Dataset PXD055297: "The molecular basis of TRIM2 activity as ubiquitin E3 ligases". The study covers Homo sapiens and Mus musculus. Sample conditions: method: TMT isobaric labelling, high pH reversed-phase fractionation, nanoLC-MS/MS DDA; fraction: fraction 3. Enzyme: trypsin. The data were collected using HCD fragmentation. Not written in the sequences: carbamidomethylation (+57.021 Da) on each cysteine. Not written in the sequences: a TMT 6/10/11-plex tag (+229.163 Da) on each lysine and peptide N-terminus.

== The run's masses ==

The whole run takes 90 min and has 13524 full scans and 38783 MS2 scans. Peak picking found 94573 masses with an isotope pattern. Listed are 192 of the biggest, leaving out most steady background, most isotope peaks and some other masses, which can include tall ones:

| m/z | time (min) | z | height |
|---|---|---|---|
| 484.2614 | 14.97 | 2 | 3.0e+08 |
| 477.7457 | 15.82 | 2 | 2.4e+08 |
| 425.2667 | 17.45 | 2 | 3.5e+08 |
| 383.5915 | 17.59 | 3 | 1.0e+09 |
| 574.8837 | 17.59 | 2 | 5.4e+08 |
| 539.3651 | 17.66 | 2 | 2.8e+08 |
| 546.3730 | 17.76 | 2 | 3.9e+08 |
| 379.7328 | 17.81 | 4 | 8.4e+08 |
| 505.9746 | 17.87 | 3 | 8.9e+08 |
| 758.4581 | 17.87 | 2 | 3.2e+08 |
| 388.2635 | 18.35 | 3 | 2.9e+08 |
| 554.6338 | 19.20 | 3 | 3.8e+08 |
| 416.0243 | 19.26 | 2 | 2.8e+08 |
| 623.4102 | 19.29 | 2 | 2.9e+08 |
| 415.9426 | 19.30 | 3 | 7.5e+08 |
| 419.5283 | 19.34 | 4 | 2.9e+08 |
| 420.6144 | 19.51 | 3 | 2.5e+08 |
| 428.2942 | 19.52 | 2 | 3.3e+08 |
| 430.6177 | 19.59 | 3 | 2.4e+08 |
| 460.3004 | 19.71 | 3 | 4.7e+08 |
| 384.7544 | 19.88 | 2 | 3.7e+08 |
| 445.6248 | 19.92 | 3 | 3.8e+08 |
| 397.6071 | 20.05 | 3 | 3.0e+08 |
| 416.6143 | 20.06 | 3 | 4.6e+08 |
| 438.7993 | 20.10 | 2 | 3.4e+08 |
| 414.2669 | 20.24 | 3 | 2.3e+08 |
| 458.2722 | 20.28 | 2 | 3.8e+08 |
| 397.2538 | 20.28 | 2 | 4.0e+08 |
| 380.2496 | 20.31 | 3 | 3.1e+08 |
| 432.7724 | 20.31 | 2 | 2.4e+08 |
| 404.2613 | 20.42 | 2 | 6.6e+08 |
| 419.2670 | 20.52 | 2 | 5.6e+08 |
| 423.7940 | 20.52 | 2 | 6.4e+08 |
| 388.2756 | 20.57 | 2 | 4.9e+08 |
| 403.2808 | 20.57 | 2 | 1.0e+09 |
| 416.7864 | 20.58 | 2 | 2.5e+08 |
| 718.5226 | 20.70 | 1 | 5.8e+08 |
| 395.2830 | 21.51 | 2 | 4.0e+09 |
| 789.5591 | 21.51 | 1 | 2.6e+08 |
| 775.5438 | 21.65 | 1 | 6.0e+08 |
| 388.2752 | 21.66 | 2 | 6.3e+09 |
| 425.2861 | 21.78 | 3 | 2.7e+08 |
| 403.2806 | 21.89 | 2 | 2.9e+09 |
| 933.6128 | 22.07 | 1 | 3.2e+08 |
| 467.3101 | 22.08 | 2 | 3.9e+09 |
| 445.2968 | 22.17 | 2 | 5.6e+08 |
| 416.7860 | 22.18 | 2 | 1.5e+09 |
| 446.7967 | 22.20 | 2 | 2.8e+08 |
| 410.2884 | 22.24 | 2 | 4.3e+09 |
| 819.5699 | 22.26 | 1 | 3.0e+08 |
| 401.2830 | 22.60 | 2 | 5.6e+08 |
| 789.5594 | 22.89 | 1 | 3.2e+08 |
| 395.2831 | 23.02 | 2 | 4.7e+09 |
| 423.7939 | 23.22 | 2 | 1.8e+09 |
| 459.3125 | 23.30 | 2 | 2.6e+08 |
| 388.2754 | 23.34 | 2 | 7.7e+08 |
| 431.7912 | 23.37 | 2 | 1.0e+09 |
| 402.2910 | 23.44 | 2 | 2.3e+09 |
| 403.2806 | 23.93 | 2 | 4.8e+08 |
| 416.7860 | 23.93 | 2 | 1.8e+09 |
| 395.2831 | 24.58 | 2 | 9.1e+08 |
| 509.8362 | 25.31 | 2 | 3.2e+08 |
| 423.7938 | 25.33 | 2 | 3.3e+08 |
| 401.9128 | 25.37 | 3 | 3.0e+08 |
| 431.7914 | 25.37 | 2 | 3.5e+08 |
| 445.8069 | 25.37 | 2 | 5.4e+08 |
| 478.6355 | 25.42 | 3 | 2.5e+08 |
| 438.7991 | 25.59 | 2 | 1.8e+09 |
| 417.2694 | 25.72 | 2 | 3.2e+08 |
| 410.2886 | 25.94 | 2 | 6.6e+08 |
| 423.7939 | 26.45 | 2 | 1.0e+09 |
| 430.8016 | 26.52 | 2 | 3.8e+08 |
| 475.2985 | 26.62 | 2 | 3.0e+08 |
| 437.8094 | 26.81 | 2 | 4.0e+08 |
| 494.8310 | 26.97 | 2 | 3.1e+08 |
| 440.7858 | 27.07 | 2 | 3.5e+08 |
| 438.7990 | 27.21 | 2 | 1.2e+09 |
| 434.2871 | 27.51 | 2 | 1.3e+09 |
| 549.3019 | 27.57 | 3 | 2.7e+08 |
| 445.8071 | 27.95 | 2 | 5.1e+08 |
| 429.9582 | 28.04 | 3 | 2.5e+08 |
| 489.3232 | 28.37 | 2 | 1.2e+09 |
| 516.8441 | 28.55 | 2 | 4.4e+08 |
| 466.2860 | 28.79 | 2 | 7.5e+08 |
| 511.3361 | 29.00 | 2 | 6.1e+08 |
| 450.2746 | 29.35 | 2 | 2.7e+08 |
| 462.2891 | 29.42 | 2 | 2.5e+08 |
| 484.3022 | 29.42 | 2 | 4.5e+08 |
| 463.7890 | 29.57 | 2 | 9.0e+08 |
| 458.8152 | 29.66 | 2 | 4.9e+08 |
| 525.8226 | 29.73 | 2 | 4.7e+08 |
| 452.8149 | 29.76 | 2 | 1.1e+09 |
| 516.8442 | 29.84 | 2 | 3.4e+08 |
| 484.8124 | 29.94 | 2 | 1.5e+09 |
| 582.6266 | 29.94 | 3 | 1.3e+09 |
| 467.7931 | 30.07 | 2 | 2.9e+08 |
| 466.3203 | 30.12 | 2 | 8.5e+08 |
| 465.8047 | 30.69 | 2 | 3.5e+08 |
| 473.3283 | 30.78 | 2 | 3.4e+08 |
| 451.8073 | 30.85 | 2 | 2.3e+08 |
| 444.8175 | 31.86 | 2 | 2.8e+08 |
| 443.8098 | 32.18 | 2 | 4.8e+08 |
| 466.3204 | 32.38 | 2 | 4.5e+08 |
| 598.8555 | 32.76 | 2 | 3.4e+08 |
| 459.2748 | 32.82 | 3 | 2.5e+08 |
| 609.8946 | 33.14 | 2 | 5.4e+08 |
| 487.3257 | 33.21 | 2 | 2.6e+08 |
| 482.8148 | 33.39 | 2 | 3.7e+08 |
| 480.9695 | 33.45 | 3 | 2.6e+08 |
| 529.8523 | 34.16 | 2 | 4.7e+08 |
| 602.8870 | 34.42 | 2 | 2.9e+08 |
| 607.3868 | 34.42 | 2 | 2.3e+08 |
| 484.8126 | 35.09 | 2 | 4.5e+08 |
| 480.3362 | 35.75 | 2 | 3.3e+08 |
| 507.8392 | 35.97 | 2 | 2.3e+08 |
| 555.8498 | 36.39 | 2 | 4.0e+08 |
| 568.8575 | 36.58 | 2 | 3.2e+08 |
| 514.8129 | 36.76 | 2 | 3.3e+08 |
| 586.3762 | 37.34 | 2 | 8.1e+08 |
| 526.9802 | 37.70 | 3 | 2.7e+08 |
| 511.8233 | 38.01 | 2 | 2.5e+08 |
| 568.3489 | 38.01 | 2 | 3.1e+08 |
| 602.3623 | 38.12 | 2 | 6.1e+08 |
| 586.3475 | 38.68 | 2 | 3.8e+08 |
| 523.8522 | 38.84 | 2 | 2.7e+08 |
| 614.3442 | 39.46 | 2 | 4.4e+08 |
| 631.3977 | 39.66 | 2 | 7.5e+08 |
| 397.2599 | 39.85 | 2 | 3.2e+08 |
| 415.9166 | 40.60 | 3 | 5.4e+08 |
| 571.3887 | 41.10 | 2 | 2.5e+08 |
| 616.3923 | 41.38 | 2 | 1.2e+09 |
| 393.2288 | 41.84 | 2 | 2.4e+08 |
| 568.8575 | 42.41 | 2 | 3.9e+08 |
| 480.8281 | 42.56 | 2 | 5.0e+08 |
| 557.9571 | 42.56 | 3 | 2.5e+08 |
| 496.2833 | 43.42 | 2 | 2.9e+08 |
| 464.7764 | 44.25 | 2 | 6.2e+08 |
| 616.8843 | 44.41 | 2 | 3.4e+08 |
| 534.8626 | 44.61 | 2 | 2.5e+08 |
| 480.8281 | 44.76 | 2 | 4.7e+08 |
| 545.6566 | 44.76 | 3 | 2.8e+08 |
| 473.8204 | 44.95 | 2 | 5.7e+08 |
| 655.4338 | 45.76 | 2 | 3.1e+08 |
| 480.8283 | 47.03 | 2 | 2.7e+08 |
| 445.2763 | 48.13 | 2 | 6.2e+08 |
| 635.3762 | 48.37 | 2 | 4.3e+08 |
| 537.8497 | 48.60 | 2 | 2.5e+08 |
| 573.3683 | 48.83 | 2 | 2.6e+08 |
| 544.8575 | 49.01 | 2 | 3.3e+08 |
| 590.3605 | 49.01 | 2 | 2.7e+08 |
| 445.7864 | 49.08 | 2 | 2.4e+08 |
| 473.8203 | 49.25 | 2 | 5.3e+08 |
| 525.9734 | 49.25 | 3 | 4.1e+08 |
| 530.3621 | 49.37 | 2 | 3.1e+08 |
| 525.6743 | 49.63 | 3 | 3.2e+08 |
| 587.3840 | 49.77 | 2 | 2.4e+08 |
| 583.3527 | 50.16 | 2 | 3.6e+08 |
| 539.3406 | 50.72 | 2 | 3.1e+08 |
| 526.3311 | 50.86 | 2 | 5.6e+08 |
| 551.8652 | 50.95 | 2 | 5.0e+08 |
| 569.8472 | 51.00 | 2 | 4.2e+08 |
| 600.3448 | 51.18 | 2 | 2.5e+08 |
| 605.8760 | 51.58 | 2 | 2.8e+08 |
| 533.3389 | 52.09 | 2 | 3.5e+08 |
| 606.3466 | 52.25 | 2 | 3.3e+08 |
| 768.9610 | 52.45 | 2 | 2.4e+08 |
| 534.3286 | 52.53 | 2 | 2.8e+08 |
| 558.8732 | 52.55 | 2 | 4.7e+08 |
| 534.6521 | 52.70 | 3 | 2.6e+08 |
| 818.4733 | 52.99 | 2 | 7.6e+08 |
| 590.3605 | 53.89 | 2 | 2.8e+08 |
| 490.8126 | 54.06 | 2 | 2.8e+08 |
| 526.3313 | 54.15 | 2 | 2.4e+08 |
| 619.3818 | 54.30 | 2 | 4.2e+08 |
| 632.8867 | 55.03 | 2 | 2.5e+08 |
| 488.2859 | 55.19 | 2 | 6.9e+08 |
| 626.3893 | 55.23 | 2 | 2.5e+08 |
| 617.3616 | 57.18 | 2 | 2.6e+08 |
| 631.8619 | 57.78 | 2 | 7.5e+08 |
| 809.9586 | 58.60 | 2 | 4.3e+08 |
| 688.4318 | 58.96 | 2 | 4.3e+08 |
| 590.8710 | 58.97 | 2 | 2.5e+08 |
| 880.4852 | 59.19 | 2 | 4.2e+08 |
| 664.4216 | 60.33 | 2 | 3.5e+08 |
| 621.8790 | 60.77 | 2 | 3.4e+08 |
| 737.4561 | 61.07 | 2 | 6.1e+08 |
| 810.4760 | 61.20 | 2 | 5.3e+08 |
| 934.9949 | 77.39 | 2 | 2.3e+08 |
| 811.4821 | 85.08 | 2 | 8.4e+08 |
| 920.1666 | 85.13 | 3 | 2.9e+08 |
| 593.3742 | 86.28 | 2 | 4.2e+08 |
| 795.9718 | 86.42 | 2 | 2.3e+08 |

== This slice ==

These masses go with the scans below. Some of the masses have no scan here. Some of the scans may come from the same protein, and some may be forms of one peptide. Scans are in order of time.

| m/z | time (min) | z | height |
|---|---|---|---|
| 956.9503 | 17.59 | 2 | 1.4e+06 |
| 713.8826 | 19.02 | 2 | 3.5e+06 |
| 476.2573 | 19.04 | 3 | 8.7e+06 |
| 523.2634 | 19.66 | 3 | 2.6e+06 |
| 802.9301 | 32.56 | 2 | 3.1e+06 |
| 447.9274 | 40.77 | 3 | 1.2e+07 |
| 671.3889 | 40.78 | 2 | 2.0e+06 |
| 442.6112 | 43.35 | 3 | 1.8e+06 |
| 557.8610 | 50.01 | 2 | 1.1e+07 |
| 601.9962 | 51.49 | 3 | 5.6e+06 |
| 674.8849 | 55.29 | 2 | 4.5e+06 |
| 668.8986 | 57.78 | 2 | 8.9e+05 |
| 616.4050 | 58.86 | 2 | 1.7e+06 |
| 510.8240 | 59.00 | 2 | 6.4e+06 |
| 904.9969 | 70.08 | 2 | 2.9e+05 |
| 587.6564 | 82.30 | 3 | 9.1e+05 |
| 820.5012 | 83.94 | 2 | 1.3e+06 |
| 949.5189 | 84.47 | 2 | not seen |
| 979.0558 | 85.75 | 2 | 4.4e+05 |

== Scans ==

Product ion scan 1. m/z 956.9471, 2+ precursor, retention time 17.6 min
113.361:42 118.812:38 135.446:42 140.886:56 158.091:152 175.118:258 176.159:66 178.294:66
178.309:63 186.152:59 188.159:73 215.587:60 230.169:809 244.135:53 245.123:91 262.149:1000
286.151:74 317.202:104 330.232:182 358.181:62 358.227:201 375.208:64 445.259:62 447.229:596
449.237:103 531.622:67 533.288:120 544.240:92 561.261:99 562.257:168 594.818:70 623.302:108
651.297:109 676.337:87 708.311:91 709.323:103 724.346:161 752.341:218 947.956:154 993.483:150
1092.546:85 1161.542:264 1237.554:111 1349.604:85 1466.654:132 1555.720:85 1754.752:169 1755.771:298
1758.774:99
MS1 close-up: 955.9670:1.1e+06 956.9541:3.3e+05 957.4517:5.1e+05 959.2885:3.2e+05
Peaks accounted for: 158.091 y1-NH3 | 175.118 y1 | 230.169 tag ion | 286.151 y2-NH3 | 317.202 b1 | 447.229 y4 | 449.237 a2 | 544.240 y5-H2O | 562.257 y5 | 623.302 a4 | 651.297 b4 | 724.346 a5 | 752.341 b5 | 1161.542 y12 | 1349.604 y14 | 1466.654 b13
Top candidate: SCSSTPSSGATVDSGQR, strong
Protein: [F-actin]-monooxygenase MICAL3 (Mical3, Q8CJ19)

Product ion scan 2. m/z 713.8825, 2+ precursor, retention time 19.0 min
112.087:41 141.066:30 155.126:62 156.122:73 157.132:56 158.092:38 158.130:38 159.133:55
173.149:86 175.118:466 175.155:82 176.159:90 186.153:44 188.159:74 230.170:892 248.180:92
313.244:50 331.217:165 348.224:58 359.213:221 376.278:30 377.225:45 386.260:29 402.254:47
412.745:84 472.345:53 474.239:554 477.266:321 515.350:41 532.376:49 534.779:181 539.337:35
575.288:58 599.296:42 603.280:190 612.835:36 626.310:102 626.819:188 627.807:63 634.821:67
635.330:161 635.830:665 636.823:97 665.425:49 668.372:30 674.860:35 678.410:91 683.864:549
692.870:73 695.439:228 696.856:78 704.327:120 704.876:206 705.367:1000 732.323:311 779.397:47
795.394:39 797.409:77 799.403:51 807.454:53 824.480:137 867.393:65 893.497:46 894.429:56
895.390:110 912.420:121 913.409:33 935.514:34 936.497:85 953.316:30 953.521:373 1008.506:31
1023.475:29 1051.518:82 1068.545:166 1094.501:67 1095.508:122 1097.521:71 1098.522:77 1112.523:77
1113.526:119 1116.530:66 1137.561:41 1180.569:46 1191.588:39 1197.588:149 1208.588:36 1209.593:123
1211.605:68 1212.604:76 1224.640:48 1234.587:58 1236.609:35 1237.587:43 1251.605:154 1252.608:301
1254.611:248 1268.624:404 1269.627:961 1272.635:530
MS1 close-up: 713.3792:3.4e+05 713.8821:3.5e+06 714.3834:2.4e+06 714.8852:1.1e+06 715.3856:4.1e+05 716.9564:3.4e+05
Peaks accounted for: 112.087 Imm-R-NH3 | 158.092 y1-NH3 | 175.118 y1 | 230.170 tag ion | 331.217 a1 | 359.213 b1 | 412.745 y4²⁺ | 474.239 b2 | 477.266 y5²⁺ | 515.350 y2-NH3 | 532.376 y2 | 534.779 y6²⁺ | 575.288 a3 | 603.280 b3 | 626.819 b6²⁺ | 678.410 y3-NH3 | 695.439 y3 | 704.327 a4 | 704.876 p-H2O²⁺ | 705.367 p-NH3²⁺ | 732.323 b4 | 807.454 y4-NH3 | 824.480 y4 | 867.393 a5 | 895.390 b5 | 935.514 y5-H2O | 936.497 y5-NH3 | 953.521 y5 | 1051.518 y6-NH3 | 1068.545 y6
Top candidate: EDEEYKR, very strong
Protein: Acetyl-CoA acetyltransferase, mitochondrial (Acat1, Q8QZT1)

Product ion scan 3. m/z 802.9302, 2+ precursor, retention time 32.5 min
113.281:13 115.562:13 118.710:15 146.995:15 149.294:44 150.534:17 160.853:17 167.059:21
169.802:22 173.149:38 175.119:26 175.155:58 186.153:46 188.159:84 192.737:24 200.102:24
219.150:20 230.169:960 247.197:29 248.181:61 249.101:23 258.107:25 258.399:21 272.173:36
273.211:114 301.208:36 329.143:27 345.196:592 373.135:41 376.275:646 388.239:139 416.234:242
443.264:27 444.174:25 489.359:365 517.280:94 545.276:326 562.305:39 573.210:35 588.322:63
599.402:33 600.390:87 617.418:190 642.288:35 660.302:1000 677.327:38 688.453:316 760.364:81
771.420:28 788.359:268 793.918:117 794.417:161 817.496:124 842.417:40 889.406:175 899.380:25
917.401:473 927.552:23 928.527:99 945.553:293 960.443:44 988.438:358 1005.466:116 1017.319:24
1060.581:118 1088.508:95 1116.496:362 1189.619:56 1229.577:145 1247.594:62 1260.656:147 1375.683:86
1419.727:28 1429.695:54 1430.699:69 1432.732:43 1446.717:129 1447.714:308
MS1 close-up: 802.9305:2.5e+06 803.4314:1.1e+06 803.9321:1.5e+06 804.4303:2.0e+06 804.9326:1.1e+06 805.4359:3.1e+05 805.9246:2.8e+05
Peaks accounted for: 200.102 internal-AQ | 230.169 tag ion | 258.107 internal-QE | 329.143 internal-QEA | 345.196 b1 | 373.135 internal-EDQ | 376.275 y1 | 388.239 a2 | 416.234 b2 | 444.174 internal-AEDQ | 489.359 y2 | 517.280 a3 | 545.276 b3 | 599.402 y3-H2O | 600.390 y3-NH3 | 617.418 y3 | 642.288 b4-H2O | 660.302 b4 | 688.453 y4 | 760.364 a5 | 788.359 b5 | 793.918 p-H2O²⁺ | 794.417 p-NH3²⁺ | 817.496 y5 | 889.406 a6 | 917.401 b6 | 927.552 y6-H2O | 928.527 y6-NH3 | 945.553 y6 | 960.443 a7 | 988.438 b7 | 1060.581 y7 | 1088.508 a8 | 1116.496 b8 | 1189.619 y8 | 1229.577 b9 | 1260.656 y9
Top candidate: DAEDQEAQLK, very strong
Protein: Nuclear migration protein nudC (Nudc, O35685)

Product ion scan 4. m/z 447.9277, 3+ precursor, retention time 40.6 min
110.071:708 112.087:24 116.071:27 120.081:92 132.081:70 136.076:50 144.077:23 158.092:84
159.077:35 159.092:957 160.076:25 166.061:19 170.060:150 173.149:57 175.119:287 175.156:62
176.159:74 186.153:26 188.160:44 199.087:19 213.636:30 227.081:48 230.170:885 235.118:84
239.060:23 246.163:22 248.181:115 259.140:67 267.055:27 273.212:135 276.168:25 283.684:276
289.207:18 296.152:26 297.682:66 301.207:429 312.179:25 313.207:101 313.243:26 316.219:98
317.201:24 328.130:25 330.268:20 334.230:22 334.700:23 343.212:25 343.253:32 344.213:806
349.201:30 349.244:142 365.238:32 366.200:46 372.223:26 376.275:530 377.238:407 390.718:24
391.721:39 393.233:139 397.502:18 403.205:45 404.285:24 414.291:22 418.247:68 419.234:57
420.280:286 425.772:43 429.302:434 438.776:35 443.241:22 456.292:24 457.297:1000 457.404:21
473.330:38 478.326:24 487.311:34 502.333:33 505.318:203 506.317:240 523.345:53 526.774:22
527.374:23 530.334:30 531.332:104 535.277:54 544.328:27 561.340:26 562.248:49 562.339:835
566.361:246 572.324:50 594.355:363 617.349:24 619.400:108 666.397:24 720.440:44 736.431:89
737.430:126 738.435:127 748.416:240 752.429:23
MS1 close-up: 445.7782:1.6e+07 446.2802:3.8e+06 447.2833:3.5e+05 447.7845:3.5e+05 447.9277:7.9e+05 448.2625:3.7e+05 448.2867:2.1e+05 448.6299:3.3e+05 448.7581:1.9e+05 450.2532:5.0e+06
Peaks accounted for: 110.071 Imm-H | 159.092 Imm-W | 230.170 tag ion | 297.682 b3²⁺ | 316.219 a1 | 344.213 b1 | 366.200 y4-NH3²⁺ | 376.275 y1 | 390.718 b4²⁺ | 419.234 b5²⁺ | 429.302 a2 | 443.241 y5²⁺ | 457.297 b2 | 487.311 y2-H2O | 505.318 y2 | 544.328 y3-H2O | 562.339 y3 | 566.361 a3 | 594.355 b3 | 748.416 y4
Top candidate: NLHWGEK, very strong
Protein: Mitochondrial outer membrane protein SLC25A46 (Slc25a46, Q9CQS4)

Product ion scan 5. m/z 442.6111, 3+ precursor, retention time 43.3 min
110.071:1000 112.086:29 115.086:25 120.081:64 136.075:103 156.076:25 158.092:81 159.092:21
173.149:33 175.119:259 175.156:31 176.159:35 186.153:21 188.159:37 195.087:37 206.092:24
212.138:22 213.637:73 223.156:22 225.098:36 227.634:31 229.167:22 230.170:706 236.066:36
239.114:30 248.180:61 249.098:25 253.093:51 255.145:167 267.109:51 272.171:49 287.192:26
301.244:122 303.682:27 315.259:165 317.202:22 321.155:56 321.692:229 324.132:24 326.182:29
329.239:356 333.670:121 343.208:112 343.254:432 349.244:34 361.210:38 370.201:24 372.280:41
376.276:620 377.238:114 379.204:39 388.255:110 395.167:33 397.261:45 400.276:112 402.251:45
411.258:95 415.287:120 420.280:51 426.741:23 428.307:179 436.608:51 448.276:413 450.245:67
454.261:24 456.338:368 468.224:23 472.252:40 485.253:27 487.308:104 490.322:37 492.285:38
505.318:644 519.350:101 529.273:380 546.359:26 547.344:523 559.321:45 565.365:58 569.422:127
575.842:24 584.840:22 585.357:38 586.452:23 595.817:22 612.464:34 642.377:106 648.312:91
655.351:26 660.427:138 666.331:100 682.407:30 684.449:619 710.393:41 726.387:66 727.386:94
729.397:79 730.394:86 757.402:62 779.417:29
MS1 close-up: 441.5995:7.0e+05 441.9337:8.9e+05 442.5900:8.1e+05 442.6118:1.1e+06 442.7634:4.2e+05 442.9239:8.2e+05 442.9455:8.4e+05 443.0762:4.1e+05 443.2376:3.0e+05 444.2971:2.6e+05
Peaks accounted for: 110.071 Imm-H | 225.098 internal-DH-CO | 230.170 tag ion | 239.114 internal-HE-CO | 249.098 internal-HE-H2O | 253.093 internal-DH | 267.109 internal-HE | 315.259 a1 | 321.692 y3²⁺ | 343.254 b1 | 370.201 y4-H2O²⁺ | 376.276 y1 | 379.204 y4²⁺ | 402.251 b5-H2O²⁺ | 411.258 b5²⁺ | 426.741 y5-H2O²⁺ | 436.608 p-H2O³⁺ | 456.338 b2 | 487.308 y2-H2O | 492.285 y6²⁺ | 505.318 y2 | 569.422 b3 | 642.377 y3 | 684.449 b4 | 757.402 y4
Top candidate: ILLDHEK, weak; or IILDHEK, weak
These differ only by I and L, which have the same mass.
Protein: Arginine--tRNA ligase, cytoplasmic (Rars1, Q9D0I9)
Another precursor seems to contribute: FAVLHGEAPR (3+), giving 175.119 y1 | 272.171 y2 | 343.208 y3 | 448.276 b2 | 472.252 y4 | 529.273 y5 | 547.344 b3 | 660.427 b4 | 666.331 y6 | 779.417 y7

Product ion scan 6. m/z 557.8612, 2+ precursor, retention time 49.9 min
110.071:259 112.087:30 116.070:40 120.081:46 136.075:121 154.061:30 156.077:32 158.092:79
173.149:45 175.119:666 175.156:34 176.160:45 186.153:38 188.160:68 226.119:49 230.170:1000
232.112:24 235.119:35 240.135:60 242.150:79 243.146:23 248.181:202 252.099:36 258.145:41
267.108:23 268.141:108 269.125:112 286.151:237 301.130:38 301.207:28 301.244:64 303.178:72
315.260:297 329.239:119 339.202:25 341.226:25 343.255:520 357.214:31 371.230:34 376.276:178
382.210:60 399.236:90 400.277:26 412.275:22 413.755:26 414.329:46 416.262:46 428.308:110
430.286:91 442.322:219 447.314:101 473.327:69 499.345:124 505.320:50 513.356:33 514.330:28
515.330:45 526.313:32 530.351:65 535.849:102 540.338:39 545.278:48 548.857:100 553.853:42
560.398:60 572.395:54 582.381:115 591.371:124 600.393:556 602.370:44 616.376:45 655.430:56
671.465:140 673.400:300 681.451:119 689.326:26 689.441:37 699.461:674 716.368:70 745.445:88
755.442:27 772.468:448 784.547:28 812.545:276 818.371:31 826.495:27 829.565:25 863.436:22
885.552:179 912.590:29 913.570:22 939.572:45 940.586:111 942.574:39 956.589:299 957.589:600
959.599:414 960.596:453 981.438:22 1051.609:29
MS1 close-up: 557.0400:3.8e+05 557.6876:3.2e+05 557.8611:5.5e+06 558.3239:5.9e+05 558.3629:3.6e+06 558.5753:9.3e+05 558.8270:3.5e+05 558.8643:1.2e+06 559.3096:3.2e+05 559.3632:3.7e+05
Peaks accounted for: 112.087 Imm-R-NH3 | 158.092 y1-NH3 | 175.119 y1 | 230.170 tag ion | 240.135 internal-VGT-H2O | 242.150 internal-IQ | 258.145 internal-VGT | 286.151 y2-NH3 | 303.178 y2 | 315.260 a1 | 343.255 b1 | 357.214 internal-VGTV | 371.230 internal-GTVI | 399.236 y3-NH3 | 414.329 a2 | 416.262 y3 | 442.322 b2 | 499.345 b3 | 515.330 y4 | 548.857 p-H2O²⁺ | 572.395 a4 | 582.381 b4-H2O | 600.393 b4 | 616.376 y5 | 671.465 a5 | 673.400 y6 | 681.451 b5-H2O | 699.461 b5 | 755.442 y7-NH3 | 772.468 y7 | 784.547 a6 | 812.545 b6
Top candidate: LVGTVIQR, very strong
Protein: Nucleoside diphosphate kinase, mitochondrial (Nme4, Q9WV84)

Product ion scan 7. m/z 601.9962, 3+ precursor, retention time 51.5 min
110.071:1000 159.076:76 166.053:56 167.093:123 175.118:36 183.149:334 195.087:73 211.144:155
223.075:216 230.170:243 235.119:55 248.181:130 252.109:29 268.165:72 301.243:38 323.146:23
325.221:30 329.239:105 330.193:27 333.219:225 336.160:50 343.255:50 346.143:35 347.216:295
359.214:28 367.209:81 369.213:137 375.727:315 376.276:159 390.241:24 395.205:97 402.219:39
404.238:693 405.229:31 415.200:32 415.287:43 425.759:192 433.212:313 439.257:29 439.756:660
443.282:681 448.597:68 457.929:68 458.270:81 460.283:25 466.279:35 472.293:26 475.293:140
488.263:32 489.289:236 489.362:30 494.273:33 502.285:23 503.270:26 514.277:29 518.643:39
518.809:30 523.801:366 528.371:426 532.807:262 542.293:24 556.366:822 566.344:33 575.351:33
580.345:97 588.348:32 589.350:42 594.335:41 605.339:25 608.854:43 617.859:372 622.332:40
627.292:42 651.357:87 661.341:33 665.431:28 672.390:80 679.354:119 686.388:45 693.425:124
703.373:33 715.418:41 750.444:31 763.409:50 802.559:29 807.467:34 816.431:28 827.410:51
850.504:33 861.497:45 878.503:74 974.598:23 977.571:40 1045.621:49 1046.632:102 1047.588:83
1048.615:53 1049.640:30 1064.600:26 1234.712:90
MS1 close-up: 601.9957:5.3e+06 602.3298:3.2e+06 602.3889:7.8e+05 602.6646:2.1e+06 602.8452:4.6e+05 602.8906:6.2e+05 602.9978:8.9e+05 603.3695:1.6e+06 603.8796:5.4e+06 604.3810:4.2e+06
Peaks accounted for: 110.071 Imm-H | 159.076 y2-CH4SO | 166.053 y1 | 167.093 internal-HG-CO | 183.149 internal-PI-CO | 195.087 internal-HG | 211.144 internal-PI | 223.075 y2 | 230.170 tag ion | 235.119 internal-HP | 252.109 internal-HGG | 268.165 internal-PIG | 301.243 a1 | 323.146 internal-HGGA | 329.239 b1 | 336.160 y3 | 347.216 b4²⁺ | 369.213 y4-CH4SO | 375.727 b5²⁺ | 395.205 internal-SLGH | 404.238 b6²⁺ | 415.200 y4-H2O | 415.287 a2 | 433.212 y4 | 439.756 b7²⁺ | 443.282 b2 | 489.289 b8²⁺ | 523.801 b9-H2O²⁺ | 528.371 a3 | 532.807 b9²⁺ | 556.366 b3 | 580.345 b10-H2O²⁺ | 589.350 b10²⁺ | 608.854 b11-H2O²⁺ | 617.859 b11²⁺ | 627.292 y6 | 665.431 a4 | 686.388 b12²⁺ | 693.425 b4 | 750.444 b5 | 763.409 y8-CH4SO | 807.467 b6 | 827.410 y8 | 850.504 a7 | 878.503 b7 | 977.571 b8 | 1047.588 b9-NH3 | 1064.600 b9 | 1234.712 b11
Top candidate: VNIHGGAVSLGHPIGM[Oxidation], very strong
Protein: Acetyl-CoA acetyltransferase, mitochondrial (Acat1, Q8QZT1)

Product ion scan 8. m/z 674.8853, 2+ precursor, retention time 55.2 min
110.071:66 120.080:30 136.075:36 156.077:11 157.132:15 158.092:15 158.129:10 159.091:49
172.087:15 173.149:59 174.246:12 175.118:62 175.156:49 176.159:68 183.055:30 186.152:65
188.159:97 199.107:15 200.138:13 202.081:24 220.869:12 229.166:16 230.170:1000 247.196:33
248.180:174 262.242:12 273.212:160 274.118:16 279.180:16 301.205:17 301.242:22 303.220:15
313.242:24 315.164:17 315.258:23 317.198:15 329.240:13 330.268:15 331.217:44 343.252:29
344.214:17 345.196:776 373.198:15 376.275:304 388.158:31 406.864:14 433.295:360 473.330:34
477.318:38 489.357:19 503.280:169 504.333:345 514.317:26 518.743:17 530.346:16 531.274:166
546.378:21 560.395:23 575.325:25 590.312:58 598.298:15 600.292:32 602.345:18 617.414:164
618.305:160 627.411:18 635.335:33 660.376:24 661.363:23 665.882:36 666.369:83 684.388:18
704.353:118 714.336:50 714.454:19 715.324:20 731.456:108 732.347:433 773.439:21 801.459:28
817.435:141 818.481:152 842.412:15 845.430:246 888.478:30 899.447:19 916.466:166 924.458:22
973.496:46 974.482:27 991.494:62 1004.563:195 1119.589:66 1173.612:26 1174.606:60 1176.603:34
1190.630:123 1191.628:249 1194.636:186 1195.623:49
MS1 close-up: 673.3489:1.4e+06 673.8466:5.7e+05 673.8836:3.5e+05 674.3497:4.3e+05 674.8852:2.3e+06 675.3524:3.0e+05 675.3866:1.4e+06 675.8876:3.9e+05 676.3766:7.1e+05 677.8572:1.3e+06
Peaks accounted for: 159.091 Imm-W | 202.081 internal-SN | 230.170 tag ion | 274.118 internal-WS | 315.164 internal-SNL | 317.198 a1 | 345.196 b1 | 376.275 y1 | 388.158 internal-WSN | 433.295 y2 | 503.280 a2 | 504.333 y3 | 531.274 b2 | 590.312 a3 | 600.292 b3-H2O | 617.414 y4 | 618.305 b3 | 665.882 p-H2O²⁺ | 666.369 p-NH3²⁺ | 704.353 a4 | 714.336 b4-H2O | 715.324 b4-NH3 | 731.456 y5 | 732.347 b4 | 801.459 y6-NH3 | 817.435 a5 | 818.481 y6 | 845.430 b5 | 888.478 a6 | 899.447 b6-NH3 | 916.466 b6 | 973.496 b7 | 1004.563 y7
Top candidate: DWSNLAGK, very strong
Protein: Podocalyxin-like protein 2 (Podxl2, Q8CAE9)

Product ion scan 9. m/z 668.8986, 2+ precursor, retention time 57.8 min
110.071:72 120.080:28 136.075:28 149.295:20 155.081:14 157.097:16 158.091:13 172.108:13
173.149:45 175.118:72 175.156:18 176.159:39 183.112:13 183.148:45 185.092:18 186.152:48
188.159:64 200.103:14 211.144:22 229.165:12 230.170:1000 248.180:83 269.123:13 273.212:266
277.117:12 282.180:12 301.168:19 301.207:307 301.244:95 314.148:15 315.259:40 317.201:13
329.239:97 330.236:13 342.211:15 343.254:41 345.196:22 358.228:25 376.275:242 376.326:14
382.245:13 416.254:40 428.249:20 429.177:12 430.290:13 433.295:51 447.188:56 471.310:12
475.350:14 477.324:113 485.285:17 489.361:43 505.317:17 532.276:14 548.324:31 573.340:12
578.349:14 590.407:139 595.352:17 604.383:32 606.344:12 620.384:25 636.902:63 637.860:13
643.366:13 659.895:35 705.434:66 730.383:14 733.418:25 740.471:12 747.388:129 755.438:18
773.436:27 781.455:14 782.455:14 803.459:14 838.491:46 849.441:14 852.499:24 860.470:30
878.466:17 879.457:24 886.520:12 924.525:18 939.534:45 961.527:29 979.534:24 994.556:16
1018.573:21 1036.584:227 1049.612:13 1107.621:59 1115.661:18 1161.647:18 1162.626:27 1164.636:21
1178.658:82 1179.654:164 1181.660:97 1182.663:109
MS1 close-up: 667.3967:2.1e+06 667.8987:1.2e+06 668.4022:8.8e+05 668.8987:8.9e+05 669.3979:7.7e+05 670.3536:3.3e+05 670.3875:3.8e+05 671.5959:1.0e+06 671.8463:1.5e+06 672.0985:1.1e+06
Peaks accounted for: 120.080 Imm-F | 230.170 tag ion | 273.212 a1 | 301.207 b1 | 376.275 y1 | 447.188 internal-PSFD | 477.324 y2 | 590.407 y3 | 659.895 p-H2O²⁺ | 705.434 y4 | 747.388 b5 | 852.499 y5 | 860.470 b6 | 939.534 y6 | 961.527 b7 | 1018.573 y7-H2O | 1036.584 y7
Top candidate: APSFDITK, very strong
Protein: Xylosyl- and glucuronyltransferase LARGE1 (Large1, Q9Z1M7)

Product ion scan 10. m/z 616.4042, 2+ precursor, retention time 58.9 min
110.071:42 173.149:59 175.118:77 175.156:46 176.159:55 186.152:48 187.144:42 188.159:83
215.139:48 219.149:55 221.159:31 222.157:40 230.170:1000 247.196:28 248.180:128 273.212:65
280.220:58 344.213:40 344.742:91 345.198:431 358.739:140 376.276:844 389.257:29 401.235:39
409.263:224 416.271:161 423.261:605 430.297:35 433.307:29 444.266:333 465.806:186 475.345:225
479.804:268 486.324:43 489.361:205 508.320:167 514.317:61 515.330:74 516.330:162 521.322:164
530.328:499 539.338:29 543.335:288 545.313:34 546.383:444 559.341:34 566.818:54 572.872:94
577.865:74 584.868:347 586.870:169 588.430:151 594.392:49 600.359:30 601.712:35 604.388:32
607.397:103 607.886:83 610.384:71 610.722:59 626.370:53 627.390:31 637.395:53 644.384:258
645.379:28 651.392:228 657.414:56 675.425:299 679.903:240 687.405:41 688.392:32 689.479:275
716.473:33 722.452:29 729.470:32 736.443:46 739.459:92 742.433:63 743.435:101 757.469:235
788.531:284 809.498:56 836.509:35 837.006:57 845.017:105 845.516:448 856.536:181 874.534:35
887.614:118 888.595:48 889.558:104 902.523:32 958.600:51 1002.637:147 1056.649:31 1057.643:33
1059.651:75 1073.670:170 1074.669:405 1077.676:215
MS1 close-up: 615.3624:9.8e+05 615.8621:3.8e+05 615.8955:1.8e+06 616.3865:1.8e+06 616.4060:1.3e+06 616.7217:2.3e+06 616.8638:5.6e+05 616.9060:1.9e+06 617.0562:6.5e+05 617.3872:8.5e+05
Peaks accounted for: 230.170 tag ion | 345.198 b1 | 376.276 y1 | 416.271 a2 | 444.266 b2 | 475.345 y2 | 543.335 b3 | 588.430 y3 | 607.397 p-H2O²⁺ | 626.370 b4-H2O | 644.384 b4 | 689.479 y4 | 729.470 a5 | 739.459 b5-H2O | 757.469 b5 | 856.536 b6 | 887.614 y6
Top candidate: DVVTLVK, very strong
Protein: Xylosyl- and glucuronyltransferase LARGE1 (Large1, Q9Z1M7)
Another precursor seems to contribute: KEELTLEGIK (3+), giving 489.361 y2 | 546.383 y3 | 675.425 y4 | 716.473 b2 | 845.516 b3 | 889.558 y6 | 958.600 b4 | 1002.637 y7 | 1059.651 b5

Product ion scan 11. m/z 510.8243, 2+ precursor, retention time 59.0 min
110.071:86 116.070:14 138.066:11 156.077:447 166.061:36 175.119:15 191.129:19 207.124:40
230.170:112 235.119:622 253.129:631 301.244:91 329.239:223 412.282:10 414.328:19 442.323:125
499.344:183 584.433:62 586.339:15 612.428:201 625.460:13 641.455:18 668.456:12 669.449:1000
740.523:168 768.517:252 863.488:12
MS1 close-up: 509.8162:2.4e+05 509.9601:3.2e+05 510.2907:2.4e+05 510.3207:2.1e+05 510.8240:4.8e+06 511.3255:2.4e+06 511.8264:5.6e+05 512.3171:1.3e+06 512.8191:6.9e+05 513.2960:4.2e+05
Peaks accounted for: 110.071 Imm-H | 138.066 y1-H2O | 156.077 y1 | 230.170 tag ion | 235.119 y2-H2O | 253.129 y2 | 301.244 a1 | 329.239 b1 | 414.328 a2 | 442.323 b2 | 499.344 b3 | 584.433 a4 | 612.428 b4 | 641.455 a5 | 669.449 b5 | 740.523 a6 | 768.517 b6
Top candidate: VIGLGVPH, very strong
Protein: Mitochondrial outer membrane protein SLC25A46 (Slc25a46, Q9CQS4)

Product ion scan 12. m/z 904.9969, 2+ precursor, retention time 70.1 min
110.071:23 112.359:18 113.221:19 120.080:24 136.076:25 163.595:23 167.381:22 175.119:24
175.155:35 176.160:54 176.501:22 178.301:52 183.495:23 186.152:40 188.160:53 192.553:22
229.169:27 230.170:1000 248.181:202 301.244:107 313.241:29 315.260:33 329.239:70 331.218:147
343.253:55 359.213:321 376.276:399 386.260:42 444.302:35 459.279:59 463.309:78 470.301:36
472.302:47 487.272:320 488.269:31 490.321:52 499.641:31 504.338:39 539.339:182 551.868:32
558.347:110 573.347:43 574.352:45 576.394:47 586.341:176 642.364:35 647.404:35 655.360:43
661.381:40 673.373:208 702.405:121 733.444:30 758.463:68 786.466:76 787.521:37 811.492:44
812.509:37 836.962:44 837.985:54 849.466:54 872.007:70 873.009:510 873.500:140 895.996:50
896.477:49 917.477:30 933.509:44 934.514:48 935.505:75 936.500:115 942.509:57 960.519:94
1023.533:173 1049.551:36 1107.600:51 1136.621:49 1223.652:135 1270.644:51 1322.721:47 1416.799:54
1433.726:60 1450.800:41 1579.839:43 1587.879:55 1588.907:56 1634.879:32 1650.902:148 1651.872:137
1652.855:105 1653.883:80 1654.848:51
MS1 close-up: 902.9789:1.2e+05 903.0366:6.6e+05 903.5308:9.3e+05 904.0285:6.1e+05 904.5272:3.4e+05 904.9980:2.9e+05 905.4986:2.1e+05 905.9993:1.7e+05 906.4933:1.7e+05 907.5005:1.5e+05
Peaks accounted for: 120.080 Imm-F | 136.076 Imm-Y | 230.170 tag ion | 331.218 a1 | 359.213 b1 | 376.276 y1 | 459.279 a2 | 487.272 b2 | 539.339 y2 | 558.347 a3 | 586.341 b3 | 655.360 b4-H2O | 673.373 b4 | 702.405 y3 | 758.463 a5 | 786.466 b5 | 849.466 y4 | 873.500 b6 | 895.996 p-H2O²⁺ | 896.477 p-NH3²⁺ | 936.500 y5 | 942.509 b7-H2O | 960.519 b7 | 1023.533 y6 | 1107.600 b8 | 1136.621 y7 | 1223.652 y8 | 1270.644 b9 | 1322.721 y9 | 1433.726 b10 | 1450.800 y10
Top candidate: EQVSISSFYYK, very strong
Protein: GATOR2 complex protein WDR59 (Wdr59, Q8C0M0)

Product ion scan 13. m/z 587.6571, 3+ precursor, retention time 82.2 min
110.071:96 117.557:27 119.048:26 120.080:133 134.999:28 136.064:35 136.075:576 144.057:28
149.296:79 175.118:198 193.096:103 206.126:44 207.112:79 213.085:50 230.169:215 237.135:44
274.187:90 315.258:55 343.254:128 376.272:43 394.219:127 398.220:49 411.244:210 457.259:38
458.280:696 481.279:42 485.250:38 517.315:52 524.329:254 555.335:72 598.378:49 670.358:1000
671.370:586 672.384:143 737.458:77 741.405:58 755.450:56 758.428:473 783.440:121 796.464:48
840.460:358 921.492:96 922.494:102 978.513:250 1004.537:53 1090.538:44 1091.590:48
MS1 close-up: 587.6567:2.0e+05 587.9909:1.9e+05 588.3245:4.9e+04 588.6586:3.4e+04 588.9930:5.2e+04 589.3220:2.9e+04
Peaks accounted for: 110.071 Imm-H | 120.080 Imm-F | 136.075 Imm-Y | 175.118 y1 | 206.126 y3²⁺ | 213.085 internal-DP | 230.169 tag ion | 237.135 internal-HV | 274.187 y2 | 315.258 a1 | 343.254 b1 | 394.219 y3-NH3 | 398.220 internal-FLH | 411.244 y3 | 458.280 b2 | 485.250 internal-SFLH | 524.329 y4 | 555.335 b3 | 670.358 b4 | 741.405 y6-NH3 | 755.450 a5 | 758.428 y6 | 783.440 b5 | 840.460 b6 | 921.492 y7 | 922.494 y7+i | 978.513 y8 | 1091.590 y9
Top candidate: IDPDLGYSFLHVR, very strong
Protein: Frizzled-3 (Fzd3, Q61086)

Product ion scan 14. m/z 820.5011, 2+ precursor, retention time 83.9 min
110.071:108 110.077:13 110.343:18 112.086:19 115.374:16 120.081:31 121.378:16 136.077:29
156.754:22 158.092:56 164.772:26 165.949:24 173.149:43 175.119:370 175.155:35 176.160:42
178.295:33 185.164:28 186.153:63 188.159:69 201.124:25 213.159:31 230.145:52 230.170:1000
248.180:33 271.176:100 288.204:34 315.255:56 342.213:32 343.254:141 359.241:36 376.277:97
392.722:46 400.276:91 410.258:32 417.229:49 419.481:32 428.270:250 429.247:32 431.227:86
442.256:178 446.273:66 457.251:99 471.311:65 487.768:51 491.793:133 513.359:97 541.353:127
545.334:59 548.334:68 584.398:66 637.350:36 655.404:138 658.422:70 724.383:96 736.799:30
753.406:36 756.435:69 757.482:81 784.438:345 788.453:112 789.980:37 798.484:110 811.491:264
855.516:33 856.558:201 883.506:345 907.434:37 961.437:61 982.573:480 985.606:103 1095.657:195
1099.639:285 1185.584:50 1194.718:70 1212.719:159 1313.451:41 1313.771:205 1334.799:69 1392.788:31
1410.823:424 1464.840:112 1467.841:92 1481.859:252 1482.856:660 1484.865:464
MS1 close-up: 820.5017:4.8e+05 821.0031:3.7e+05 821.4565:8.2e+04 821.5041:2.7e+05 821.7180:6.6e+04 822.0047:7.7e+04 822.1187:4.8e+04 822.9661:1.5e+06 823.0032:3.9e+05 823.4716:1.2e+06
Peaks accounted for: 112.086 Imm-R-NH3 | 158.092 y1-NH3 | 175.119 y1 | 185.164 internal-VI-CO | 213.159 internal-VI | 230.170 tag ion | 271.176 y2-NH3 | 288.204 y2 | 342.213 y3-NH3 | 359.241 y3 | 400.276 a2 | 410.258 b2-H2O | 428.270 b2 | 429.247 y4-NH3 | 446.273 y4 | 513.359 a3 | 541.353 b3 | 545.334 y5 | 655.404 b4 | 658.422 y6 | 757.482 y7 | 784.438 b5 | 811.491 p-H2O²⁺ | 855.516 a6 | 856.558 y8 | 883.506 b6 | 982.573 b7 | 985.606 y9 | 1095.657 b8 | 1099.639 y10 | 1194.718 b9 | 1212.719 y11 | 1313.771 y12 | 1334.799 b11-H2O
Top candidate: PTLNEVVIVSAIR, very strong
Protein: Acetyl-CoA acetyltransferase, mitochondrial (Acat1, Q8QZT1)

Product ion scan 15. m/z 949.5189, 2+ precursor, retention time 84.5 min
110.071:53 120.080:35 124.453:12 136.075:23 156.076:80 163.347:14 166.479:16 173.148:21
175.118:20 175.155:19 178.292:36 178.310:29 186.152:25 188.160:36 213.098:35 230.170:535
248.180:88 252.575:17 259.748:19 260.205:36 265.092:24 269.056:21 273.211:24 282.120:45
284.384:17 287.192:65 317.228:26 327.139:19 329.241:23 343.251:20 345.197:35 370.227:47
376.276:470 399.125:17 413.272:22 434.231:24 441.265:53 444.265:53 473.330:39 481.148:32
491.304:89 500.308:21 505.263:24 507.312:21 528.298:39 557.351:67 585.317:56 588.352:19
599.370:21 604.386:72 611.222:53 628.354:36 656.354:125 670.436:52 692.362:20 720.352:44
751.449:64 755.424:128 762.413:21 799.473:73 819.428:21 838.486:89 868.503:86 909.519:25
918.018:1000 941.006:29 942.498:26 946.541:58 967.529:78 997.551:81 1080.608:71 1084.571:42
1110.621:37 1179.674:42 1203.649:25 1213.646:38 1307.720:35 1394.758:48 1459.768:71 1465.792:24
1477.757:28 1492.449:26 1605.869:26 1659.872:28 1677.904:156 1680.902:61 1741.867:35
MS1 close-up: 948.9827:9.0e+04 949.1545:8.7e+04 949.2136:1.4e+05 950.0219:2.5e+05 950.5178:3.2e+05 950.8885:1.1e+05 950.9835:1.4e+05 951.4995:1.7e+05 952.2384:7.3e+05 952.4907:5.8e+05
Peaks accounted for: nothing assigned
Top candidate: no reliable match

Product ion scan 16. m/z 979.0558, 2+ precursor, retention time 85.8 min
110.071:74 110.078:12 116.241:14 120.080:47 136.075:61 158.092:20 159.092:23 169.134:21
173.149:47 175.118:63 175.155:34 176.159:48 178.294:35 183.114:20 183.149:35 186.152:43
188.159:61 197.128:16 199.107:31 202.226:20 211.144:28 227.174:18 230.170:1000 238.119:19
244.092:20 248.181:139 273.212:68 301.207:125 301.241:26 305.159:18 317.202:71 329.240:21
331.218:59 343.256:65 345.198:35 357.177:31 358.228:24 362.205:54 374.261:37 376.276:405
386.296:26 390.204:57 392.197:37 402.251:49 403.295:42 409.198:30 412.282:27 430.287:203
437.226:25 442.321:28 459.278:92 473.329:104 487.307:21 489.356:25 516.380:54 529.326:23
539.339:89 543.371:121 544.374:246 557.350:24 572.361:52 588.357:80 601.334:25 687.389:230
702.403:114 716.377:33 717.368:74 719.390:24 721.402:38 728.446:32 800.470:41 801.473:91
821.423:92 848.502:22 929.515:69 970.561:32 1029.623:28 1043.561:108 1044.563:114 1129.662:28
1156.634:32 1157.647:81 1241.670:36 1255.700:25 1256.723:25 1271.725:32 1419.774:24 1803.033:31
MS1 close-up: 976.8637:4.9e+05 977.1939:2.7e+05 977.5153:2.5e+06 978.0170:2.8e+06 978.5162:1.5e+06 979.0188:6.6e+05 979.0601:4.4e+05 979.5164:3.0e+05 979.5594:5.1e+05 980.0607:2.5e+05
Peaks accounted for: 136.075 Imm-Y | 230.170 tag ion | 273.212 a1 | 301.207 b1 | 357.177 internal-LEN | 374.261 a2 | 376.276 y1 | 402.251 b2 | 459.278 b3 | 539.339 y2 | 572.361 b4 | 687.389 b5 | 702.403 y3 | 800.470 b6 | 801.473 y4 | 929.515 b7 | 1043.561 b8 | 1044.563 b8+i | 1156.634 b9 | 1157.647 y7 | 1255.700 b10
Top candidate: ATGIDLENIVYYK, very strong
Protein: [F-actin]-monooxygenase MICAL3 (Mical3, Q8CJ19) (or a close relative)

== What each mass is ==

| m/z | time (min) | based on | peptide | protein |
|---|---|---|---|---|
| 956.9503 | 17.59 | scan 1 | SCSSTPSSGATVDSGQR | Mical3 |
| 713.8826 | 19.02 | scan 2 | EDEEYKR | Acat1 |
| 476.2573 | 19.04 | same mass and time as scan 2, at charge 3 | EDEEYKR | Acat1 |
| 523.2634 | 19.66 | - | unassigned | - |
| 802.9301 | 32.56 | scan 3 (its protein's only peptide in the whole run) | DAEDQEAQLK | Nudc (rests on one peptide) |
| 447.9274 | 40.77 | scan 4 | NLHWGEK | Slc25a46 |
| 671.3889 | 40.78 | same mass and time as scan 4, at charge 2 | NLHWGEK | Slc25a46 |
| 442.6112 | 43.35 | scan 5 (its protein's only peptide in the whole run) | ILLDHEK (I or L uncertain) | Rars1 (rests on one peptide) |
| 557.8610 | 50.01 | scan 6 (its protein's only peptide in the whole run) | LVGTVIQR | Nme4 (rests on one peptide) |
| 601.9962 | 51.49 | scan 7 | VNIHGGAVSLGHPIGM[Oxidation] | Acat1 |
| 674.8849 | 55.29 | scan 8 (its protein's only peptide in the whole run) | DWSNLAGK | Podxl2 (rests on one peptide) |
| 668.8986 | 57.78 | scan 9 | APSFDITK | Large1 |
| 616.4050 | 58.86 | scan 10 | DVVTLVK | Large1 |
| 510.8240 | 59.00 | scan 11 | VIGLGVPH | Slc25a46 |
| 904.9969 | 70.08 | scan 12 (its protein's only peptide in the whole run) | EQVSISSFYYK | Wdr59 (rests on one peptide) |
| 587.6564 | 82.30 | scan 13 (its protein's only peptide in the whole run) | IDPDLGYSFLHVR | Fzd3 (rests on one peptide) |
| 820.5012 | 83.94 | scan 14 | PTLNEVVIVSAIR | Acat1 |
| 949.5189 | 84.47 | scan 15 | unassigned | - |
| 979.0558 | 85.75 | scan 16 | ATGIDLENIVYYK | Mical3 (or a close relative) |

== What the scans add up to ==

- Scans 1 and 16: 2 peptides of [F-actin]-monooxygenase MICAL3 (Mical3, Q8CJ19). These scans cover residues 281-293 and 1750-1766 of its 1993 residues. 1 of the peptides could also come from a close relative.
- Scans 2, 7 and 14: 3 peptides of Acetyl-CoA acetyltransferase, mitochondrial (Acat1, Q8QZT1). These scans cover residues 34-46, 249-255 and 371-386 of its 424 residues.
- Scans 4 and 11: 2 peptides of Mitochondrial outer membrane protein SLC25A46 (Slc25a46, Q9CQS4). These scans cover residues 54-60 and 247-254 of its 418 residues.
- Scans 9 and 10: 2 peptides of Xylosyl- and glucuronyltransferase LARGE1 (Large1, Q9Z1M7). These scans cover residues 152-158 and 709-716 of its 756 residues.